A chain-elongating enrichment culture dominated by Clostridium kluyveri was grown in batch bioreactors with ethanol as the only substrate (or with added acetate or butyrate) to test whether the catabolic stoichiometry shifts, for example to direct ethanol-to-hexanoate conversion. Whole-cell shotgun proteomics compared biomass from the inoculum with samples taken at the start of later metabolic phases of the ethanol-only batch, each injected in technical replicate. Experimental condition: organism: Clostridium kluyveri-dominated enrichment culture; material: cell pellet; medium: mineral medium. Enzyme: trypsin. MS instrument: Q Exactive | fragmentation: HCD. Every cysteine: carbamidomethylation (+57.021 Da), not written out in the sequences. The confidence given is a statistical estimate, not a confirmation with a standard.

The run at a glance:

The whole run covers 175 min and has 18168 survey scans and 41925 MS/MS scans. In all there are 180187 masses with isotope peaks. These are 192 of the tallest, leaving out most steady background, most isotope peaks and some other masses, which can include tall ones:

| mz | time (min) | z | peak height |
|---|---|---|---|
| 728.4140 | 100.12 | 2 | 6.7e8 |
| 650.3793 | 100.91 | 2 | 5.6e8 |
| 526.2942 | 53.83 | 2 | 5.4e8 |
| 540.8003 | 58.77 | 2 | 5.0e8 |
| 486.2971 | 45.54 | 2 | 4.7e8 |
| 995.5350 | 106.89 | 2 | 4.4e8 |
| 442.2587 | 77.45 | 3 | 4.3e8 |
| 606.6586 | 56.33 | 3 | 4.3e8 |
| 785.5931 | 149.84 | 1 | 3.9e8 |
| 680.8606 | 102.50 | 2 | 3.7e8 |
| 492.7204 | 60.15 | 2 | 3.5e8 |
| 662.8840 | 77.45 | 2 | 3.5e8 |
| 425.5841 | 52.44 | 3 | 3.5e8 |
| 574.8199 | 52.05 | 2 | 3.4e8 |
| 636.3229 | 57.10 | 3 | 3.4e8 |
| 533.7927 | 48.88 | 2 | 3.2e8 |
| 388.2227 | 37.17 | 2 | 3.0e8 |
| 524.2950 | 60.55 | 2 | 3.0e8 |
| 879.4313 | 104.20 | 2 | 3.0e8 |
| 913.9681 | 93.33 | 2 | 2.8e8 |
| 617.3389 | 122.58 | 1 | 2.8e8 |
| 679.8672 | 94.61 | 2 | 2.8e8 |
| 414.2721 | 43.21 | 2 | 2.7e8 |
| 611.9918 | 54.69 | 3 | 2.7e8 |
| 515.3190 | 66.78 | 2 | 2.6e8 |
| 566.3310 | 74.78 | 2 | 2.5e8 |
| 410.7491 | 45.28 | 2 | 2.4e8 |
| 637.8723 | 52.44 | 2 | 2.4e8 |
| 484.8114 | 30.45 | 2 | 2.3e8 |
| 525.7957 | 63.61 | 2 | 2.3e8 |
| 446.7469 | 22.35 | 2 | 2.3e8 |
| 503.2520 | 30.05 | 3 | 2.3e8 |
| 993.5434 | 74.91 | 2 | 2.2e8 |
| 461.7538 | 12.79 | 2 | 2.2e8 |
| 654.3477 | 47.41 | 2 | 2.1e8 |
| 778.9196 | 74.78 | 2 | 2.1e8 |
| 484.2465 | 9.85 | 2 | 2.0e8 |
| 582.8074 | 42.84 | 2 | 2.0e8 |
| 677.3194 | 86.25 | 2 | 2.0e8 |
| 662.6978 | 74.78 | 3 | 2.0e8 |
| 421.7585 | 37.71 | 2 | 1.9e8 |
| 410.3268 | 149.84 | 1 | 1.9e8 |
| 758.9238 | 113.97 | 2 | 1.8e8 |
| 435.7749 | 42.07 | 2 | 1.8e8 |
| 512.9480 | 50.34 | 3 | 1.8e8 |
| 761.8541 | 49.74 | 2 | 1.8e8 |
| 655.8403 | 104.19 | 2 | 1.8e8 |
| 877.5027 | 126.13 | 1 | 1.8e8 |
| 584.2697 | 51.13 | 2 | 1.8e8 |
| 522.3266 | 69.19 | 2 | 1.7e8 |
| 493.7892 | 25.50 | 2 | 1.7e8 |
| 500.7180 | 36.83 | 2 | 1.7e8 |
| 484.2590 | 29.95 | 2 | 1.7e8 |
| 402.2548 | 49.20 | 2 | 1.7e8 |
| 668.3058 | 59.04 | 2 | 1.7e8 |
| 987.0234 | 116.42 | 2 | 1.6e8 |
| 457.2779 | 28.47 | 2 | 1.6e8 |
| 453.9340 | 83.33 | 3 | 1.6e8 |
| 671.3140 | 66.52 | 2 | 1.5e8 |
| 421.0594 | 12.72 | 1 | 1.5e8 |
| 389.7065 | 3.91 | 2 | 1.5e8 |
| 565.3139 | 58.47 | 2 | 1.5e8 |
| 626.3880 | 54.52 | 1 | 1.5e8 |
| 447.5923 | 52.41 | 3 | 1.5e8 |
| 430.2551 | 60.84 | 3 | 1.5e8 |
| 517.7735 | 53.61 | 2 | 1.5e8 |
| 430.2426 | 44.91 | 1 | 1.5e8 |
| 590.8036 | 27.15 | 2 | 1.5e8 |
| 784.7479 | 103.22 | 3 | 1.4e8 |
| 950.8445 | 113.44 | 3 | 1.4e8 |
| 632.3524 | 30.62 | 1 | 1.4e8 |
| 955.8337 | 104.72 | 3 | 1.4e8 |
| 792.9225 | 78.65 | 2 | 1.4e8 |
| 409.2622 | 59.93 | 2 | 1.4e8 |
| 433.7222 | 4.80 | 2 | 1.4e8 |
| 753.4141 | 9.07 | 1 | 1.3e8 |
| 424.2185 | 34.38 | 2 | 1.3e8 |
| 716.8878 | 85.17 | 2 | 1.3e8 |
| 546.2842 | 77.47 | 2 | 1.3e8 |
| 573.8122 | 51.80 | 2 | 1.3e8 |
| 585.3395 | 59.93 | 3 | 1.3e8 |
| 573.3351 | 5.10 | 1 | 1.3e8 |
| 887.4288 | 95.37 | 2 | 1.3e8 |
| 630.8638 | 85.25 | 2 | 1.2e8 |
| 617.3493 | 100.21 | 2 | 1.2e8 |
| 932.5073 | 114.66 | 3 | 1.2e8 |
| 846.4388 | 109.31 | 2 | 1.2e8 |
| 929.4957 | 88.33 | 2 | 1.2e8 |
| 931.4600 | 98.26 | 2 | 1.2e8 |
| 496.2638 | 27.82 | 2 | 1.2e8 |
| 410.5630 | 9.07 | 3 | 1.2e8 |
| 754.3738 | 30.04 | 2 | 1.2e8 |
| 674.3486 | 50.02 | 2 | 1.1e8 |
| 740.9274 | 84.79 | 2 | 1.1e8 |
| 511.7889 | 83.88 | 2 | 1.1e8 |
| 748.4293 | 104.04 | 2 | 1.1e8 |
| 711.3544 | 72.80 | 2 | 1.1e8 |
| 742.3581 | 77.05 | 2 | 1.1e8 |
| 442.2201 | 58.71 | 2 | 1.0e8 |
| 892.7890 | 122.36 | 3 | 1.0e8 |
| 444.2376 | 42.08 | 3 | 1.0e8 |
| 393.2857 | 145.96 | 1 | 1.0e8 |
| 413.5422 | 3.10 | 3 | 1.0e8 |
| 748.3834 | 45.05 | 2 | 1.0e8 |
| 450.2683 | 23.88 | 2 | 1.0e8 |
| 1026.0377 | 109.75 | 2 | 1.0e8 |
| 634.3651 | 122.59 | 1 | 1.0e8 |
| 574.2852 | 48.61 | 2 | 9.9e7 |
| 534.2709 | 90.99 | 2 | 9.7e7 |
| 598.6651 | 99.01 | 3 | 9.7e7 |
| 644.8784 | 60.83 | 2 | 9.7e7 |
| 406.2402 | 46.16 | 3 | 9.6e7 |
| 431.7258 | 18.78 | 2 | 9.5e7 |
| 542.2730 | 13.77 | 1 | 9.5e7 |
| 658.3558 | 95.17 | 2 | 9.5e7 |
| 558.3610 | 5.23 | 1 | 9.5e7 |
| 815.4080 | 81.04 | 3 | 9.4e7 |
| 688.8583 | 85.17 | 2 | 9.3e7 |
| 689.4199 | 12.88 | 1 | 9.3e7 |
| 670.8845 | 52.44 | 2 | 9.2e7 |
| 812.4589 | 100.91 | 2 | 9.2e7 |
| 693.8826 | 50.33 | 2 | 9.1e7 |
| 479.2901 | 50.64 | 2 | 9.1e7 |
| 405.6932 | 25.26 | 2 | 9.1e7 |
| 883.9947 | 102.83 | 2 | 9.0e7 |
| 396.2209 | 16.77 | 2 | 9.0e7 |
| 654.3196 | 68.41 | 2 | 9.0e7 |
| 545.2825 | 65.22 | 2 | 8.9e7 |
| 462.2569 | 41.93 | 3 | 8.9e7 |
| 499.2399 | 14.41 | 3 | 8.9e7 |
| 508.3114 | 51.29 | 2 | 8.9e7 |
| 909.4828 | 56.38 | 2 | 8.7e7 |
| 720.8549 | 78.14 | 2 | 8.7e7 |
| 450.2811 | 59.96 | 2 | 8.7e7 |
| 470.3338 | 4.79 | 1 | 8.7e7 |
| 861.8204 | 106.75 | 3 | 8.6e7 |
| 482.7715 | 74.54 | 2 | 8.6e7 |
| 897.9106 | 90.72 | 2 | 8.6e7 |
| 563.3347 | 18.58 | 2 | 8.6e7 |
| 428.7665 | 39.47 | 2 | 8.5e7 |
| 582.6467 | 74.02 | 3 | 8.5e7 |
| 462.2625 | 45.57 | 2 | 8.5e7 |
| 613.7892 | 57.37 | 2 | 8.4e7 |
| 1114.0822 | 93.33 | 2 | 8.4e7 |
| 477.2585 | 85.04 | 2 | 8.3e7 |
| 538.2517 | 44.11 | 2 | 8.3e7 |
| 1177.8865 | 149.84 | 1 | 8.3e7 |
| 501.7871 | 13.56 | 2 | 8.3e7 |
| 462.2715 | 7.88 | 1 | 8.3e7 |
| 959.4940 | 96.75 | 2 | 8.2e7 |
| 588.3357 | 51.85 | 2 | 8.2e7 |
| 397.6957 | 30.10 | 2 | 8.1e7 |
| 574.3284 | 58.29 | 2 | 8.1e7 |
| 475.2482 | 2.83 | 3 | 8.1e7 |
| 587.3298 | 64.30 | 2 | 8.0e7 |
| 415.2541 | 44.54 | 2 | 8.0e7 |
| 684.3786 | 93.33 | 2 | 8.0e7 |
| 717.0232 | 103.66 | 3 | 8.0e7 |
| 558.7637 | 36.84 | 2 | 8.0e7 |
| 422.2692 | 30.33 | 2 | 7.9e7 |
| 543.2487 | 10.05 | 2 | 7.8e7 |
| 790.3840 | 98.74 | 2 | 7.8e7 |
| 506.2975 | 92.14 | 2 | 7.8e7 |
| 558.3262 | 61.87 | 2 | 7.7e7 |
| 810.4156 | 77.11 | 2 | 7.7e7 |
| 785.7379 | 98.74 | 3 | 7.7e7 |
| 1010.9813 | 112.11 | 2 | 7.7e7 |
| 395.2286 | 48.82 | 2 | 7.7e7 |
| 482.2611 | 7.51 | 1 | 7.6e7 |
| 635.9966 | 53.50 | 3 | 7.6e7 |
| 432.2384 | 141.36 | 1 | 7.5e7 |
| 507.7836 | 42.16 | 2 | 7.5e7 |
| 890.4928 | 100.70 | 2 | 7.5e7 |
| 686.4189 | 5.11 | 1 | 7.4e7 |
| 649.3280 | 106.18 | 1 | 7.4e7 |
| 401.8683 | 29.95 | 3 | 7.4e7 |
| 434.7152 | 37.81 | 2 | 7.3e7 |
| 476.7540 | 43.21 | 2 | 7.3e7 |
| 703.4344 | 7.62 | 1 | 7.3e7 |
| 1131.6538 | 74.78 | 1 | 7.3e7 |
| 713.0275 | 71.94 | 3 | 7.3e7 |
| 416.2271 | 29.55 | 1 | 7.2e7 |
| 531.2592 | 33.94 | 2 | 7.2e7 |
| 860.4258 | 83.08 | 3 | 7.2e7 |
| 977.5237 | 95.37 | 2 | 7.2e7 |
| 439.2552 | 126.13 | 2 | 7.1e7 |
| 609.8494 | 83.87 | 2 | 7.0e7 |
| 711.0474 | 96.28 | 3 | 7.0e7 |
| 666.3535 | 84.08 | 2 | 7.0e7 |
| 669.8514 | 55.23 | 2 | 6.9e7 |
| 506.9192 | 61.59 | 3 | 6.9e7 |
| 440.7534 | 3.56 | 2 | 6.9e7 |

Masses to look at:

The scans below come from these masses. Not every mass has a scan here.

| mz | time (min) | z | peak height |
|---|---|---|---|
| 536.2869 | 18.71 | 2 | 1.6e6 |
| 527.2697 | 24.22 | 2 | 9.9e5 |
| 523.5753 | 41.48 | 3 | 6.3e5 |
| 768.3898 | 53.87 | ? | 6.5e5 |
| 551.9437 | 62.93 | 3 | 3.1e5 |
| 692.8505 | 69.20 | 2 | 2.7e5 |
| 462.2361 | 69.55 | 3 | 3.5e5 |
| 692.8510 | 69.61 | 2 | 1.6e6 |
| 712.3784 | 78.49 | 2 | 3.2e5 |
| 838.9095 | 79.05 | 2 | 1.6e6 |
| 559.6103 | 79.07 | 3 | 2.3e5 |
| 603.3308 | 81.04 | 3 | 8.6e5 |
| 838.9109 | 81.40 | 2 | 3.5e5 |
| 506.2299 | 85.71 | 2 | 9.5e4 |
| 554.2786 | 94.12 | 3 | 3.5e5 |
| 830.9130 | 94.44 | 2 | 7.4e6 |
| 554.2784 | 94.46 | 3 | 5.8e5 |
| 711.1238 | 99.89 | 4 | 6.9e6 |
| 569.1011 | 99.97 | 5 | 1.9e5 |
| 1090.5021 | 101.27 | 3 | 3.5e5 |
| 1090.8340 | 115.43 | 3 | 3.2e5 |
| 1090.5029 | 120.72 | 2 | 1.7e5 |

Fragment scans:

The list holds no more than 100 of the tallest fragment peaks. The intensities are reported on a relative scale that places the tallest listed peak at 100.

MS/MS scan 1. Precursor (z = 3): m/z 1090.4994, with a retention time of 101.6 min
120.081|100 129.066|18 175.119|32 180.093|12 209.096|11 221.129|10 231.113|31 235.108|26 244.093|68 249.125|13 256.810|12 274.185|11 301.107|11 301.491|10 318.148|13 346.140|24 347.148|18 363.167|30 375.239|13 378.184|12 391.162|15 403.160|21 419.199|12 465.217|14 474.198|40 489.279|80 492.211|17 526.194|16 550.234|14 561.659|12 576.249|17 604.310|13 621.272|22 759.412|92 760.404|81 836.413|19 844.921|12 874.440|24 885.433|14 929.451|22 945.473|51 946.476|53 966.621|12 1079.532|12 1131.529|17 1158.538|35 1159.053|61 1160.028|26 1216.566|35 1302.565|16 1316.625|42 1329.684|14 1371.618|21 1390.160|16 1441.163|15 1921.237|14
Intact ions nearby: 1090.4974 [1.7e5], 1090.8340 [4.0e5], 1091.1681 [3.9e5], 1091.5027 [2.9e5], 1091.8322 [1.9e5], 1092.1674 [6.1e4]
Peak annotations: immonium F at 120.081, y(7) at 760.404, y(4) at 489.279, b(3) at 244.093, y(9) iso1 at 946.476, y(9) at 945.473, b(5)-H2O at 474.198, y(23)++ at 1158.538, y(1) at 175.119, internal FT-H2O at 231.113, a(4) at 363.167, internal FS at 235.108, y(8) at 874.440, b(6)-H2O at 621.272, y(18)++ at 929.451, y(16)++ at 836.413, b(2) at 129.066, y(11) at 1131.529, b(5) at 492.211, b(4) at 391.162, y(13) at 1329.684, y(17)-NH3++ at 885.433, y(3) at 375.239, internal FT at 249.125, y(5) at 604.310, y(2) at 274.185, internal FT-CO at 221.129
Candidate: AGDFTFSIDGTNADADRADVVADANGVN(+0.98)NTVR 65%; AGDFTFSIDGTNADADRADVVADAN(+0.98)GVNNTVR 30%

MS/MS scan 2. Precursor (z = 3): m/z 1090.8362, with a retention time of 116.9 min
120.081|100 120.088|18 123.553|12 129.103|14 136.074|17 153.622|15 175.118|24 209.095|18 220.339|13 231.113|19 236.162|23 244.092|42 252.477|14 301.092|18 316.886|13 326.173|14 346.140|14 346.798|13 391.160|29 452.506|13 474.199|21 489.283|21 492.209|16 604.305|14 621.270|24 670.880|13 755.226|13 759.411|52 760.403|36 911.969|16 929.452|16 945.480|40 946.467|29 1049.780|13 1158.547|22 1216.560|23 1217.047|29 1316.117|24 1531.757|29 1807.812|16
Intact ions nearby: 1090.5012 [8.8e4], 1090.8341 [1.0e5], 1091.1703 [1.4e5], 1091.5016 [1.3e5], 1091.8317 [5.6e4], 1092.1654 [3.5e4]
Peak annotations: immonium F at 120.081, b(3) at 244.092, y(9) at 945.480, y(7) at 760.403, b(4) at 391.160, b(6)-H2O at 621.270, y(26)++ at 1316.117, y(1) at 175.118, y(23)++ at 1158.547, y(4) at 489.283, b(5)-H2O at 474.199, b(18)-H2O at 1807.812, y(18)++ at 929.452, b(5) at 492.209, y(5) at 604.305
Candidate: AGDFTFSIDGTNADADRADVVADANGVN(+0.98)NTVR selected as M+1 45%; AGDFTFSIDGTNADADRADVVADAN(+0.98)GVNNTVR selected as M+1 40%

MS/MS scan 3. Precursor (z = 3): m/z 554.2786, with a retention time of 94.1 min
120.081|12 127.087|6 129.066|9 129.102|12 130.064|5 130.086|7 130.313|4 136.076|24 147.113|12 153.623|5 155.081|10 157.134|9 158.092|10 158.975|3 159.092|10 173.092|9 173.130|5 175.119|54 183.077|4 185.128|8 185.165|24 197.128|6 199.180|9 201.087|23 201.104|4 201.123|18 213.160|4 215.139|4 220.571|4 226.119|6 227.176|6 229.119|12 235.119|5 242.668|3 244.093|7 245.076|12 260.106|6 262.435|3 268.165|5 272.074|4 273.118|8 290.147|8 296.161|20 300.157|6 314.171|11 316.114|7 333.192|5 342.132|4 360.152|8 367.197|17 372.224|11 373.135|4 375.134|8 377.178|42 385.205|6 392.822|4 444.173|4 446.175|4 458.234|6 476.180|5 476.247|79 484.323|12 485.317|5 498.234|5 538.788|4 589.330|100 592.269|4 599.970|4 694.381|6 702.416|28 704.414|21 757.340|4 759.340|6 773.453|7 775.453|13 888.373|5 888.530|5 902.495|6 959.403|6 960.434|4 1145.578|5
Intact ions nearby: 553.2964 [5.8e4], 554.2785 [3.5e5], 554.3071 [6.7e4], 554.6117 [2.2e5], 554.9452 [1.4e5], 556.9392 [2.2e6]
Peak annotations: y(5) at 589.330, y(4) at 476.247, y(1) at 175.119, y(3) at 377.178, y(6) at 702.416, internal LV-CO at 185.165, b(2) at 201.087, b(3)-H2O at 296.161, b(4)-H2O at 367.197, internal DE at 245.076, b(3) at 314.171, y(1)-NH3 at 158.092, internal GA at 129.066, internal AL-CO at 157.134, internal IL-CO at 199.180, a(2) at 173.092, y(3)-NH3 at 360.152, internal MGAD at 375.134, y(2) at 290.147, internal AL at 185.128, y(2)-NH3 at 273.118, internal GAD at 244.093, y(7) at 773.453, internal ADE at 316.114, b(4) at 385.205, internal AMG at 260.106, b(8) at 759.340, y(4)-H2O at 458.234, internal IL at 227.176, y(8) at 902.495, b(5)-H2O at 498.234, b(9) at 888.373, y(11) at 1145.578, b(2)-H2O at 183.077, internal LV at 213.160, internal GADE at 373.135
Candidate: EALAMGADEAILVSDR 99%

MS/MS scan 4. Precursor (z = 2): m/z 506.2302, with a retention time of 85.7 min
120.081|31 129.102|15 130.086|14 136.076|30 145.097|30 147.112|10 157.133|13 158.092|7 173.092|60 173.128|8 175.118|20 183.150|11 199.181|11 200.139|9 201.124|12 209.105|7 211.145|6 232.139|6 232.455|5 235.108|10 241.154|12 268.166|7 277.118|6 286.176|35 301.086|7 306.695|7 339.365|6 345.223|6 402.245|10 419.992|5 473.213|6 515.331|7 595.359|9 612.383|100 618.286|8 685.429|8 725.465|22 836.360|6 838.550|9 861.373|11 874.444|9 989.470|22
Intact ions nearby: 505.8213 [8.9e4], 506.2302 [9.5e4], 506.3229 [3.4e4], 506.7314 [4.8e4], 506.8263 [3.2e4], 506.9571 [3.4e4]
Peak annotations: nothing assigned
Candidate: none found
Seems to contain ions of: TALLPILNR (2+), giving b(2) at 173.092, y(1) at 175.118, b(3) at 286.176, y(3) at 402.245, y(4) at 515.331, y(5) at 612.383, y(6) at 725.465, y(7) at 838.550

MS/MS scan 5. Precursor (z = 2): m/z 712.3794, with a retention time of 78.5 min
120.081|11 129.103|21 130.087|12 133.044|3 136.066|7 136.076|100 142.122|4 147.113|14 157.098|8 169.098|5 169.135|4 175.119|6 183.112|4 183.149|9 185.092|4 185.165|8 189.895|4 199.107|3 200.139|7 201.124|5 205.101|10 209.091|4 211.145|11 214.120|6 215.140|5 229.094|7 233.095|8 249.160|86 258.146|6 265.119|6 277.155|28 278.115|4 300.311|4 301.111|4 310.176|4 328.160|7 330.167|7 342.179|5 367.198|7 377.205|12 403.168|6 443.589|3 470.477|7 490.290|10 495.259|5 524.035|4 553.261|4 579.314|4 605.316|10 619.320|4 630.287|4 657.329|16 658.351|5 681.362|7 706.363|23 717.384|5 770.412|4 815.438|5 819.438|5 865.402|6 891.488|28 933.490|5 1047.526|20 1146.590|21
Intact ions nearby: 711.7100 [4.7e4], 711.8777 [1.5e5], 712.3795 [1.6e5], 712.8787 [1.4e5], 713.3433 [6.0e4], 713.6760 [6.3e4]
Peak annotations: immonium Y at 136.076, a(2) at 249.160, b(2) at 277.155, y(6) at 706.363, y(1)-H2O at 129.103, y(10) at 1146.590, y(9) at 1047.526, y(1) at 147.113, y(3) at 377.205, y(1)-NH3 at 130.087, y(5) at 605.316, y(4) at 490.290, internal NN at 229.094, internal ITD at 330.167, internal VNN at 328.160, y(2)-H2O at 258.146, internal VN at 214.120, y(7) at 819.438, internal IT at 215.140, y(8) at 933.490, b(6) at 717.384, internal NNI at 342.179
Candidate: YIVNNITDITEK selected as M+1 99%

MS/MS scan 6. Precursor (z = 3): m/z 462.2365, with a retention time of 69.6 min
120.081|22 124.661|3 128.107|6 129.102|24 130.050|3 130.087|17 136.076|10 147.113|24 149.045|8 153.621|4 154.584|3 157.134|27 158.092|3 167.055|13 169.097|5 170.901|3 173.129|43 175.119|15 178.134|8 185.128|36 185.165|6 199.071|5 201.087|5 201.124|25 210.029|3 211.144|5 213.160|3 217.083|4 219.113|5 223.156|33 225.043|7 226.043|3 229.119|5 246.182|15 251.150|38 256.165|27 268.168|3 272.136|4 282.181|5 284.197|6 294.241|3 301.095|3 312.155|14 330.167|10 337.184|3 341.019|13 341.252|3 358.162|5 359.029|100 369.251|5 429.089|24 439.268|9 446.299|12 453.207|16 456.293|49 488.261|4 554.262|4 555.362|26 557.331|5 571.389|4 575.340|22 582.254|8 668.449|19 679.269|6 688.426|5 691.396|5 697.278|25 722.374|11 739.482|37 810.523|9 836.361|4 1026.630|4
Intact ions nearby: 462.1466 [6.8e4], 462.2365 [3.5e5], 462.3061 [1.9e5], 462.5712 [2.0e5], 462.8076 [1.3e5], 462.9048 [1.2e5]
Peak annotations: b(2) at 251.150, a(2) at 223.156, b(6) at 697.278, y(1)-H2O at 129.102, y(1) at 147.113, y(5) at 575.340, y(1)-NH3 at 130.087, b(4) at 453.207, y(2) at 246.182, internal IES-H2O at 312.155, y(4) at 446.299, internal IES at 330.167, b(5) at 582.254, b(6)-H2O at 679.269, y(5)-H2O at 557.331, y(6) at 688.426, internal EDI at 358.162, a(5) at 554.262, y(3)-H2O at 341.252
Candidate: HISDEDIESLVK 99%

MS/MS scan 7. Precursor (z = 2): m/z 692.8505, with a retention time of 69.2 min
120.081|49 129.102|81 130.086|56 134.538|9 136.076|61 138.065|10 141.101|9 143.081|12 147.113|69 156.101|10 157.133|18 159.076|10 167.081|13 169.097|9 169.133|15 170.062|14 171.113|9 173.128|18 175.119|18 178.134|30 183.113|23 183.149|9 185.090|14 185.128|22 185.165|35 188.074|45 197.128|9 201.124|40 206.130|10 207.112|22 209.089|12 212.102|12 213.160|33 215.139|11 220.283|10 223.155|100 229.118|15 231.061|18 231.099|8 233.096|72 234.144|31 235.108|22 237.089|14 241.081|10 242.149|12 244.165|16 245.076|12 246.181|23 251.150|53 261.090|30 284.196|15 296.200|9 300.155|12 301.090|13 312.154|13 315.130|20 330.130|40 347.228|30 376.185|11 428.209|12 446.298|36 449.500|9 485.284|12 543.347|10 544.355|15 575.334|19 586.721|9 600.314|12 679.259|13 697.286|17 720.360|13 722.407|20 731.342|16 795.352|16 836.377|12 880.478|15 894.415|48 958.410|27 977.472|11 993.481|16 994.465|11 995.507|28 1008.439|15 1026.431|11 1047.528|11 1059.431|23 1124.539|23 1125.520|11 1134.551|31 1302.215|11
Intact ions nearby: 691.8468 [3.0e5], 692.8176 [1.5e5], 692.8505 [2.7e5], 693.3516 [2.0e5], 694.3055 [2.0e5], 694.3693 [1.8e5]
The same neutral mass as scan 6, in a different charge state and at about the same time. Shared peaks include scan 6's b(2), b(6), y(1), y(2), y(4) and y(5).
Peak annotations: a(2) at 223.155, y(1)-H2O at 129.102, y(1) at 147.113, y(1)-NH3 at 130.086, b(2) at 251.150, y(4) at 446.298, y(10) at 1134.551, y(2) at 246.181, y(5) at 575.334, b(6) at 697.286, b(9)-H2O at 1008.439, b(6)-H2O at 679.259, b(9) at 1026.431, y(9) at 1047.528
Candidate: HISDEDIESLVK 99%

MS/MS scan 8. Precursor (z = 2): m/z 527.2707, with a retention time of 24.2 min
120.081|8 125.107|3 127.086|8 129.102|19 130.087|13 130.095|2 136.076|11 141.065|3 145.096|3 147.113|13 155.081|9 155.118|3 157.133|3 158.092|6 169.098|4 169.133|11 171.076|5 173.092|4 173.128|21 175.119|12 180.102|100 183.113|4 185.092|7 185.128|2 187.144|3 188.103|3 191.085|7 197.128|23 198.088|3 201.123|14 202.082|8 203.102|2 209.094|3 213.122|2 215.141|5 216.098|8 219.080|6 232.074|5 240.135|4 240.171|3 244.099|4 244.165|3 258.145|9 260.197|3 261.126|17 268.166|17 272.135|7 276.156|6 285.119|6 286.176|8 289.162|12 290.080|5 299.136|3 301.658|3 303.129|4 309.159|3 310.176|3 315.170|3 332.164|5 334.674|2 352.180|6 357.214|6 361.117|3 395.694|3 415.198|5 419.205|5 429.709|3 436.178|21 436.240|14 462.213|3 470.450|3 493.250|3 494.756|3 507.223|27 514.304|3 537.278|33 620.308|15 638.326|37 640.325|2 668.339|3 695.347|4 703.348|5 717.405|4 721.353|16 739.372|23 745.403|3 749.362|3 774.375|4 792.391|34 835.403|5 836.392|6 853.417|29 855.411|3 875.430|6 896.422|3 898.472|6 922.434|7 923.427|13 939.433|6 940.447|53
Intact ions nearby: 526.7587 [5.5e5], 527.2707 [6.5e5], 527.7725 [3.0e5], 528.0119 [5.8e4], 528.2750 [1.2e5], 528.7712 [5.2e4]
Peak annotations: y(9) at 940.447, y(6) at 638.326, y(5) at 537.278, y(8) at 853.417, y(7) at 739.372, a(2) at 173.128, b(2) at 201.123, y(9)-NH3 at 923.427, y(1) at 175.119, y(3) at 289.162, immonium F at 120.081, y(3)-NH3 at 272.135, y(9)-H2O at 922.434, y(1)-NH3 at 158.092, y(8)-NH3 at 836.392, internal SNT-H2O at 285.119, y(8)-H2O at 835.403, y(4)-NH3 at 419.205, b(2)-H2O at 183.113, internal SNT at 303.129, y(9)-NH3++ at 462.213, b(3) at 315.170
Candidate: ISNTTTFGGR 99%

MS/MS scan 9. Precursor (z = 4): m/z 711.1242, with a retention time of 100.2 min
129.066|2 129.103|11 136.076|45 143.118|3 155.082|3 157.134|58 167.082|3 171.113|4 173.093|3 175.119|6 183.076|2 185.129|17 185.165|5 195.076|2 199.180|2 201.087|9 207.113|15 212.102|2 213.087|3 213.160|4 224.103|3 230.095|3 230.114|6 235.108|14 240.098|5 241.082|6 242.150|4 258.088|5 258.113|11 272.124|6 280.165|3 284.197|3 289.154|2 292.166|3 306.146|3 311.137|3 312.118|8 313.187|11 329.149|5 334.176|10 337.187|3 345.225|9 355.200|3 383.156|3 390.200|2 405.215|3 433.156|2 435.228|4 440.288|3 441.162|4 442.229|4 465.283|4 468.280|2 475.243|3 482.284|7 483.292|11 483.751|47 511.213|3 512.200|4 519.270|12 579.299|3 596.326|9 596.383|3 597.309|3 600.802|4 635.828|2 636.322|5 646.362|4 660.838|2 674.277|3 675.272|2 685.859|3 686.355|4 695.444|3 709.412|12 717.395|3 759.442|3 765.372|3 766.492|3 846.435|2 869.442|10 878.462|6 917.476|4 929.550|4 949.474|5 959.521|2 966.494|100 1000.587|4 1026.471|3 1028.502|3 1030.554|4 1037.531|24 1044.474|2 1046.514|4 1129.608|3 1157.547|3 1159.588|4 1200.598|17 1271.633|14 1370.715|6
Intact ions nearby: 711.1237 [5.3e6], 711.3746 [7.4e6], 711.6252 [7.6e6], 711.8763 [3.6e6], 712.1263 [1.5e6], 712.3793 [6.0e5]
Peak annotations: y(8) at 966.494, a(2) at 157.134, y(8)++ at 483.751, immonium Y at 136.076, y(9) at 1037.531, b(2) at 185.129, y(10) at 1200.598, internal AY-CO at 207.113, y(11) at 1271.633, internal AY at 235.108, y(9)++ at 519.270, y(6) at 709.412, b(3) at 313.187, y(7) at 869.442, internal VAY at 334.176, internal EA at 201.087, y(5) at 596.326, y(3) at 345.225, y(4) at 482.284, internal AEA at 272.124, y(1) at 175.119, internal QEA at 329.149, y(8)-NH3 at 949.474, y(11)++ at 636.322, internal IV-CO at 185.165, b(4) at 442.229, internal IQ at 242.150, y(10)++ at 600.802, y(12)++ iso1 at 686.355, y(7)++ at 435.228, internal IV at 213.160, internal VA at 171.113, internal GPSL at 355.200, internal VAYA at 405.215, internal YK at 292.166, internal AYA at 306.146, internal IVA at 284.197, y(12)++ at 685.859, internal VA-CO at 143.118, internal QEA-H2O at 311.137, y(5)-NH3 at 579.299, internal GP at 155.082, internal EA-CO at 173.093, internal EA-H2O at 183.076
Candidate: AIQEAEAYKGPSLIVAYAPCINHGLR 99%

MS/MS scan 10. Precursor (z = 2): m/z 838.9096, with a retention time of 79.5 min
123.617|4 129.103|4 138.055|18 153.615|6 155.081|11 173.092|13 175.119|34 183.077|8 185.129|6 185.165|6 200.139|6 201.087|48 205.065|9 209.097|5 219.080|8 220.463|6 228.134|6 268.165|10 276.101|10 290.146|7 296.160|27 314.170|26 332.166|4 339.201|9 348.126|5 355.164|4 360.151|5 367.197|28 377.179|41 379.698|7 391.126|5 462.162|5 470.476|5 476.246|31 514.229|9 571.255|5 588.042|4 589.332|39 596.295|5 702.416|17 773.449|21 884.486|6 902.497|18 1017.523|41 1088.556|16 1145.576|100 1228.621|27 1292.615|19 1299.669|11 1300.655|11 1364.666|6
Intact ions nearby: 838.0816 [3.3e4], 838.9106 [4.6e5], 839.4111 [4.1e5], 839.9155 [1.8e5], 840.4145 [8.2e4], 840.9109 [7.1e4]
Compared with scan 3, this peptide measures about 15.99 Da heavier. Shared peaks include that scan's y(2), y(3), y(4), y(5), y(6), y(7), y(8) and y(11).
Peak annotations: y(11) at 1145.576, b(2) at 201.087, y(3) at 377.179, y(9) at 1017.523, y(5) at 589.332, y(1) at 175.119, y(4) at 476.246, b(4)-H2O at 367.197, b(3)-H2O at 296.160, y(12)-CH4SO at 1228.621, b(3) at 314.170, y(7) at 773.449, y(12) at 1292.615, y(8) at 902.497, y(6) at 702.416, y(10) at 1088.556, a(2) at 173.092, b(13) at 1300.655, internal AM(+15.99)G at 276.101, internal M(+15.99)G at 205.065, b(5)-H2O at 514.229, internal AM(+15.99) at 219.080, b(2)-H2O at 183.077, y(2) at 290.146, internal AL at 185.129, y(8)-H2O at 884.486, b(6)-H2O at 571.255, y(3)-NH3 at 360.151, internal M(+15.99)GAD at 391.126, internal LAM(+15.99) at 332.166
Candidate: EALAM(+15.99)GADEAILVSDR 99%

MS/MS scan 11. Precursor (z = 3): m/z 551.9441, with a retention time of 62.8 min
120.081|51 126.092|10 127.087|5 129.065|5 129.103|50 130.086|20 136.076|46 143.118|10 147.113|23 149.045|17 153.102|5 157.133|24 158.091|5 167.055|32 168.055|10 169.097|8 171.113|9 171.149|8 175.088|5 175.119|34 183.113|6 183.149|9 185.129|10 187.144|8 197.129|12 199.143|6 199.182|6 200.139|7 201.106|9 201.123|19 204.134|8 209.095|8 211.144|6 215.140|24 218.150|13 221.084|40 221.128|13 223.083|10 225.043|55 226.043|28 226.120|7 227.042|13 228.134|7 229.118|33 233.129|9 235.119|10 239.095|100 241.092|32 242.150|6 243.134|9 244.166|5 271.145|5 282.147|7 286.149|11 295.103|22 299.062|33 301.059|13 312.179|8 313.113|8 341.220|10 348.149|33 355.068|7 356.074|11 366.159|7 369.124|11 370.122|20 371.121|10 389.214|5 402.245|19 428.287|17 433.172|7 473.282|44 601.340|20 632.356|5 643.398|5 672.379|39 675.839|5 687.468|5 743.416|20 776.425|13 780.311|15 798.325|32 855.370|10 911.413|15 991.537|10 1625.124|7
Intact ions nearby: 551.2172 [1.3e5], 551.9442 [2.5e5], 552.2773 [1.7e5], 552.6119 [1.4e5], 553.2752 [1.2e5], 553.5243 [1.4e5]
Peak annotations: immonium Y at 136.076, y(4) at 473.282, y(6) at 672.379, y(1) at 175.119, b(3)-H2O at 348.149, b(7) at 798.325, y(5) at 601.340, y(7) at 743.416, y(3) at 402.245, b(8) at 911.413, b(7)-H2O at 780.311, y(2)-NH3 at 286.149, b(2) at 235.119, b(3) at 366.159, internal PYGD at 433.172, y(1)-NH3 at 158.091
Candidate: HPMPYGDLAAQAVQR 99%

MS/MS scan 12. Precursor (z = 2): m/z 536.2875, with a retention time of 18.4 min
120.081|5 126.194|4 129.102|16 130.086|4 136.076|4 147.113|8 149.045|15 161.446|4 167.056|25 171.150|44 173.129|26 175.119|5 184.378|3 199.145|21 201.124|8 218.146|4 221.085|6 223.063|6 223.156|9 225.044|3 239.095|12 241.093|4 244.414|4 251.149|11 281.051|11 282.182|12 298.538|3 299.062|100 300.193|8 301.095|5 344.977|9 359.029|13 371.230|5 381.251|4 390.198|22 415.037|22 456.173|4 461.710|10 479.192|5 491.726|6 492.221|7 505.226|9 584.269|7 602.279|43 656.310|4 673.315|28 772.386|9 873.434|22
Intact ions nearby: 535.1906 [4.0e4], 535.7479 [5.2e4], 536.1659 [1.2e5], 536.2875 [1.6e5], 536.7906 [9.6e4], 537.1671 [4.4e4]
Peak annotations: a(2) at 171.150, y(6) at 602.279, y(7) at 673.315, y(4) at 390.198, y(9) at 873.434, b(2) at 199.145, y(1)-H2O at 129.102, b(3)-H2O at 282.182, y(5) at 505.226, y(8) at 772.386, y(1) at 147.113, b(3) at 300.193, y(6)-H2O at 584.269, internal VTVA at 371.230, internal PDGGE at 456.173, y(1)-NH3 at 130.086, b(4)-H2O at 381.251
Candidate: VVTVAPDGGEK 99%

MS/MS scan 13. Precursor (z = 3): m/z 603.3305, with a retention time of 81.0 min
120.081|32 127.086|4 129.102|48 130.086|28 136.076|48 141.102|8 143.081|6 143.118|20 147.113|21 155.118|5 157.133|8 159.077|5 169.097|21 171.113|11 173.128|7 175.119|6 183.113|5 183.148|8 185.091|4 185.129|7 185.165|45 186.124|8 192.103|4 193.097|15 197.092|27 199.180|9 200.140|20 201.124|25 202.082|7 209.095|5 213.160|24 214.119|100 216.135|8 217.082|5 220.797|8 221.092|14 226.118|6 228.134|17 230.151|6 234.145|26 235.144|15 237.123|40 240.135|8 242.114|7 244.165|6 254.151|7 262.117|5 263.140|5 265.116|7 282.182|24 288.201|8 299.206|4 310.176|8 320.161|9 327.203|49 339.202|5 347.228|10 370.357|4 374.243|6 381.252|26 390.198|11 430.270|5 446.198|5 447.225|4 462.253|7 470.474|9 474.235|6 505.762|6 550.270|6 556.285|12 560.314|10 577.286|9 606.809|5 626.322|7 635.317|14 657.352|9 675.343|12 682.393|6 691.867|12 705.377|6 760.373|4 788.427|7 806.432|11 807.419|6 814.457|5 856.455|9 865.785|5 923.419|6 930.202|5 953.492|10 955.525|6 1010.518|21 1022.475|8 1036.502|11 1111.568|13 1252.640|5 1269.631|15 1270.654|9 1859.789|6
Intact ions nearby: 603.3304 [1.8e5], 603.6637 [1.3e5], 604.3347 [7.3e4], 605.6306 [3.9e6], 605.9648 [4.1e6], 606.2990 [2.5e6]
Peak annotations: b(2) at 214.119, b(3) at 327.203, y(1)-H2O at 129.102, immonium F at 120.081, y(1)-NH3 at 130.086, b(2)-NH3 at 197.092, y(2) at 234.145, y(9) at 1010.518, y(1) at 147.113, y(12) at 1269.631, y(12)++ at 635.317, y(10) at 1111.568, y(10)++ at 556.285, y(13)++ at 691.867, y(7) at 806.432, y(8) at 953.492, y(3) at 347.228, y(5) at 577.286, y(2)-H2O at 216.135, a(2) at 186.124, b(3)-NH3 at 310.176, y(7)-H2O at 788.427, y(4) at 462.253, y(12)-H2O++ at 626.322, y(6) at 705.377, y(9)++ at 505.762, y(11)++ at 606.809, a(3) at 299.206
Candidate: VNLVIGTTGFTKDDISK 99%

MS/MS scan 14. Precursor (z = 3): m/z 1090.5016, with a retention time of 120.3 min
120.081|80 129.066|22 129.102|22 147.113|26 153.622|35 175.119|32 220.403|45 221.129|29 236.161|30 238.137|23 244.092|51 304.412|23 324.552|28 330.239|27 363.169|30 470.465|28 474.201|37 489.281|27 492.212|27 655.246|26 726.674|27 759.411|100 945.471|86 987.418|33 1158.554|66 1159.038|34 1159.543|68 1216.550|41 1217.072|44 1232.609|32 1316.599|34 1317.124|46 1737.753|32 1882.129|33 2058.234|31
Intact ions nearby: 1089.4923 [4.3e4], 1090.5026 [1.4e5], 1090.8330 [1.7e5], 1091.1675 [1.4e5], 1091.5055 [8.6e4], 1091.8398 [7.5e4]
Peak annotations: y(7) at 759.411, y(9) at 945.471, immonium F at 120.081, y(23)++ at 1158.554, b(3) at 244.092, b(5)-H2O at 474.201, y(1) at 175.119, b(17)-NH3 at 1737.753, y(4) at 489.281, b(5) at 492.212, b(2) at 129.066
Candidate: AGDFTFSIDGTNADADRADVVADAN(+0.98)GVNNTVR 90%

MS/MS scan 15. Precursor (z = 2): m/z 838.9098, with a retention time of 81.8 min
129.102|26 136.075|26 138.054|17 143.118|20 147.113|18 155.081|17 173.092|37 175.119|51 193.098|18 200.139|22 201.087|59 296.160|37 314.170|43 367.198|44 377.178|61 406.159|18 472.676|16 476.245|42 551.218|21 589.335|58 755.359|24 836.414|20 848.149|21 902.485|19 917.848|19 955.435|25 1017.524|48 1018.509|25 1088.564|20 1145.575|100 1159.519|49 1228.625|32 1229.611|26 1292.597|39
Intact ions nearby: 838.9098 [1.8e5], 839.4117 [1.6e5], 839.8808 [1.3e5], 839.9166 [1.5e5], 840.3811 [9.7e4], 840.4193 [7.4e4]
The same precursor as scan 10, but 2 min later. Shared peaks include that scan's y(3), y(4), y(5), y(8), y(9), y(10), y(11) and y(12).
Peak annotations: y(11) at 1145.575, y(3) at 377.178, b(2) at 201.087, y(5) at 589.335, y(1) at 175.119, y(9) at 1017.524, b(4)-H2O at 367.198, b(3) at 314.170, y(4) at 476.245, y(12) at 1292.597, b(3)-H2O at 296.160, a(2) at 173.092, y(10) at 1088.564, y(8) at 902.485
Candidate: EALAM(+15.99)GADEAILVSDR 99%

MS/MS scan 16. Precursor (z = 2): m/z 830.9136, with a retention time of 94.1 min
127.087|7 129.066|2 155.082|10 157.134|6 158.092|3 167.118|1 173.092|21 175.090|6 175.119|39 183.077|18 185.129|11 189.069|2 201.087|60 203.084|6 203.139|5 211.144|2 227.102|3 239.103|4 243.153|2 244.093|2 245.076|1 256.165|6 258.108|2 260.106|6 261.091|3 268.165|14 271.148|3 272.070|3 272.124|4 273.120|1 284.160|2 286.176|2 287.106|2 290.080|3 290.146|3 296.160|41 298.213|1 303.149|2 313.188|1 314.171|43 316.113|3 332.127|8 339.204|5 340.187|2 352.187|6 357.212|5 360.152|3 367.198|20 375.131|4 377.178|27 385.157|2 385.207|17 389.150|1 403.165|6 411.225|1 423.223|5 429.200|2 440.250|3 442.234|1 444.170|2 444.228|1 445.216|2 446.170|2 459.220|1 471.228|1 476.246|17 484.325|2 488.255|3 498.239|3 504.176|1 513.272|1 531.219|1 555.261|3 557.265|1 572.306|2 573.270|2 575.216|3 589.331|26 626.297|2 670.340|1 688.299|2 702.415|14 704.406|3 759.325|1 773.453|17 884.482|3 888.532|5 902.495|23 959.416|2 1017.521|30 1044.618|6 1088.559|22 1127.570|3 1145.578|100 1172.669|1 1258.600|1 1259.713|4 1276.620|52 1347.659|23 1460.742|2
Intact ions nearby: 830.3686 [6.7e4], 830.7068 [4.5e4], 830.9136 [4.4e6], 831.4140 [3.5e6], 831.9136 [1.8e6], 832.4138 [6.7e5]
Same neutral mass as scan 3, in a different charge state and at about the same time. Recurring here: that scan's y(2), y(3), y(4), y(5), y(6), y(7), y(8) and y(11).
Peak annotations: y(11) at 1145.578, b(2) at 201.087, y(12) at 1276.620, b(3) at 314.171, b(3)-H2O at 296.160, y(1) at 175.119, y(9) at 1017.521, y(3) at 377.178, y(5) at 589.331, y(13) at 1347.659, y(8) at 902.495, y(10) at 1088.559, a(2) at 173.092, b(4)-H2O at 367.198, b(2)-H2O at 183.077, b(4) at 385.207, y(4) at 476.246, y(7) at 773.453, y(6) at 702.415, internal AL at 185.129, internal AM at 203.084, internal AM-CO at 175.090, internal ALA at 256.165, internal AL-CO at 157.134, internal AMG at 260.106, a(4) at 357.212, internal MGAD at 375.131, b(6)-H2O at 555.261, y(1)-NH3 at 158.092, b(5)-H2O at 498.239, y(2) at 290.146, y(3)-NH3 at 360.152, y(8)-H2O at 884.482, y(11)-H2O at 1127.570, internal ADE at 316.113, a(3) at 286.176, b(10) at 959.416, internal GA at 129.066, internal MG at 189.069, b(6) at 573.270, y(5)-NH3 at 572.306, internal GAD at 244.093, y(14) at 1460.742, b(7)-H2O at 626.297, internal DEAI at 429.200, y(12)-H2O at 1258.600, internal AIL at 298.213, internal DE at 245.076, y(2)-NH3 at 273.120, y(4)-NH3 at 459.220
Candidate: EALAMGADEAILVSDR 99%

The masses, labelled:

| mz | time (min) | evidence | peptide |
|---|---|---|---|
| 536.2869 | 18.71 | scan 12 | VVTVAPDGGEK |
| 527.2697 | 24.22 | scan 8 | ISNTTTFGGR |
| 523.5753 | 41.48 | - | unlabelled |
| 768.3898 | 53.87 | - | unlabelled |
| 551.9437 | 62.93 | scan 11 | HPMPYGDLAAQAVQR |
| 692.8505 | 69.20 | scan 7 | HISDEDIESLVK |
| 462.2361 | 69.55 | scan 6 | HISDEDIESLVK |
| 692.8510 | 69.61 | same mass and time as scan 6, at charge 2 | HISDEDIESLVK |
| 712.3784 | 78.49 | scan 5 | YIVNNITDITEK selected as M+1 |
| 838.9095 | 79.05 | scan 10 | EALAM(+15.99)GADEAILVSDR |
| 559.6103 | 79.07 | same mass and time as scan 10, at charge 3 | EALAM(+15.99)GADEAILVSDR |
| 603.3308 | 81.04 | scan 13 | VNLVIGTTGFTKDDISK |
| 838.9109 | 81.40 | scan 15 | EALAM(+15.99)GADEAILVSDR |
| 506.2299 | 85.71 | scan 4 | unlabelled |
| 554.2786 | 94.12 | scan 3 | EALAMGADEAILVSDR |
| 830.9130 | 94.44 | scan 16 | EALAMGADEAILVSDR |
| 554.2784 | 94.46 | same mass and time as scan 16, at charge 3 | EALAMGADEAILVSDR |
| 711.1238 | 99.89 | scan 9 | AIQEAEAYKGPSLIVAYAPCINHGLR |
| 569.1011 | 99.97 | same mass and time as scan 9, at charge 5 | AIQEAEAYKGPSLIVAYAPCINHGLR |
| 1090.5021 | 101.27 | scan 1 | AGDFTFSIDGTNADADRADVVADANGVN(+0.98)NTVR (site uncertain) |
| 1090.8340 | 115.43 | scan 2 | AGDFTFSIDGTNADADRADVVADANGVN(+0.98)NTVR selected as M+1 (uncertain) |
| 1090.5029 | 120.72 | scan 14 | AGDFTFSIDGTNADADRADVVADAN(+0.98)GVNNTVR |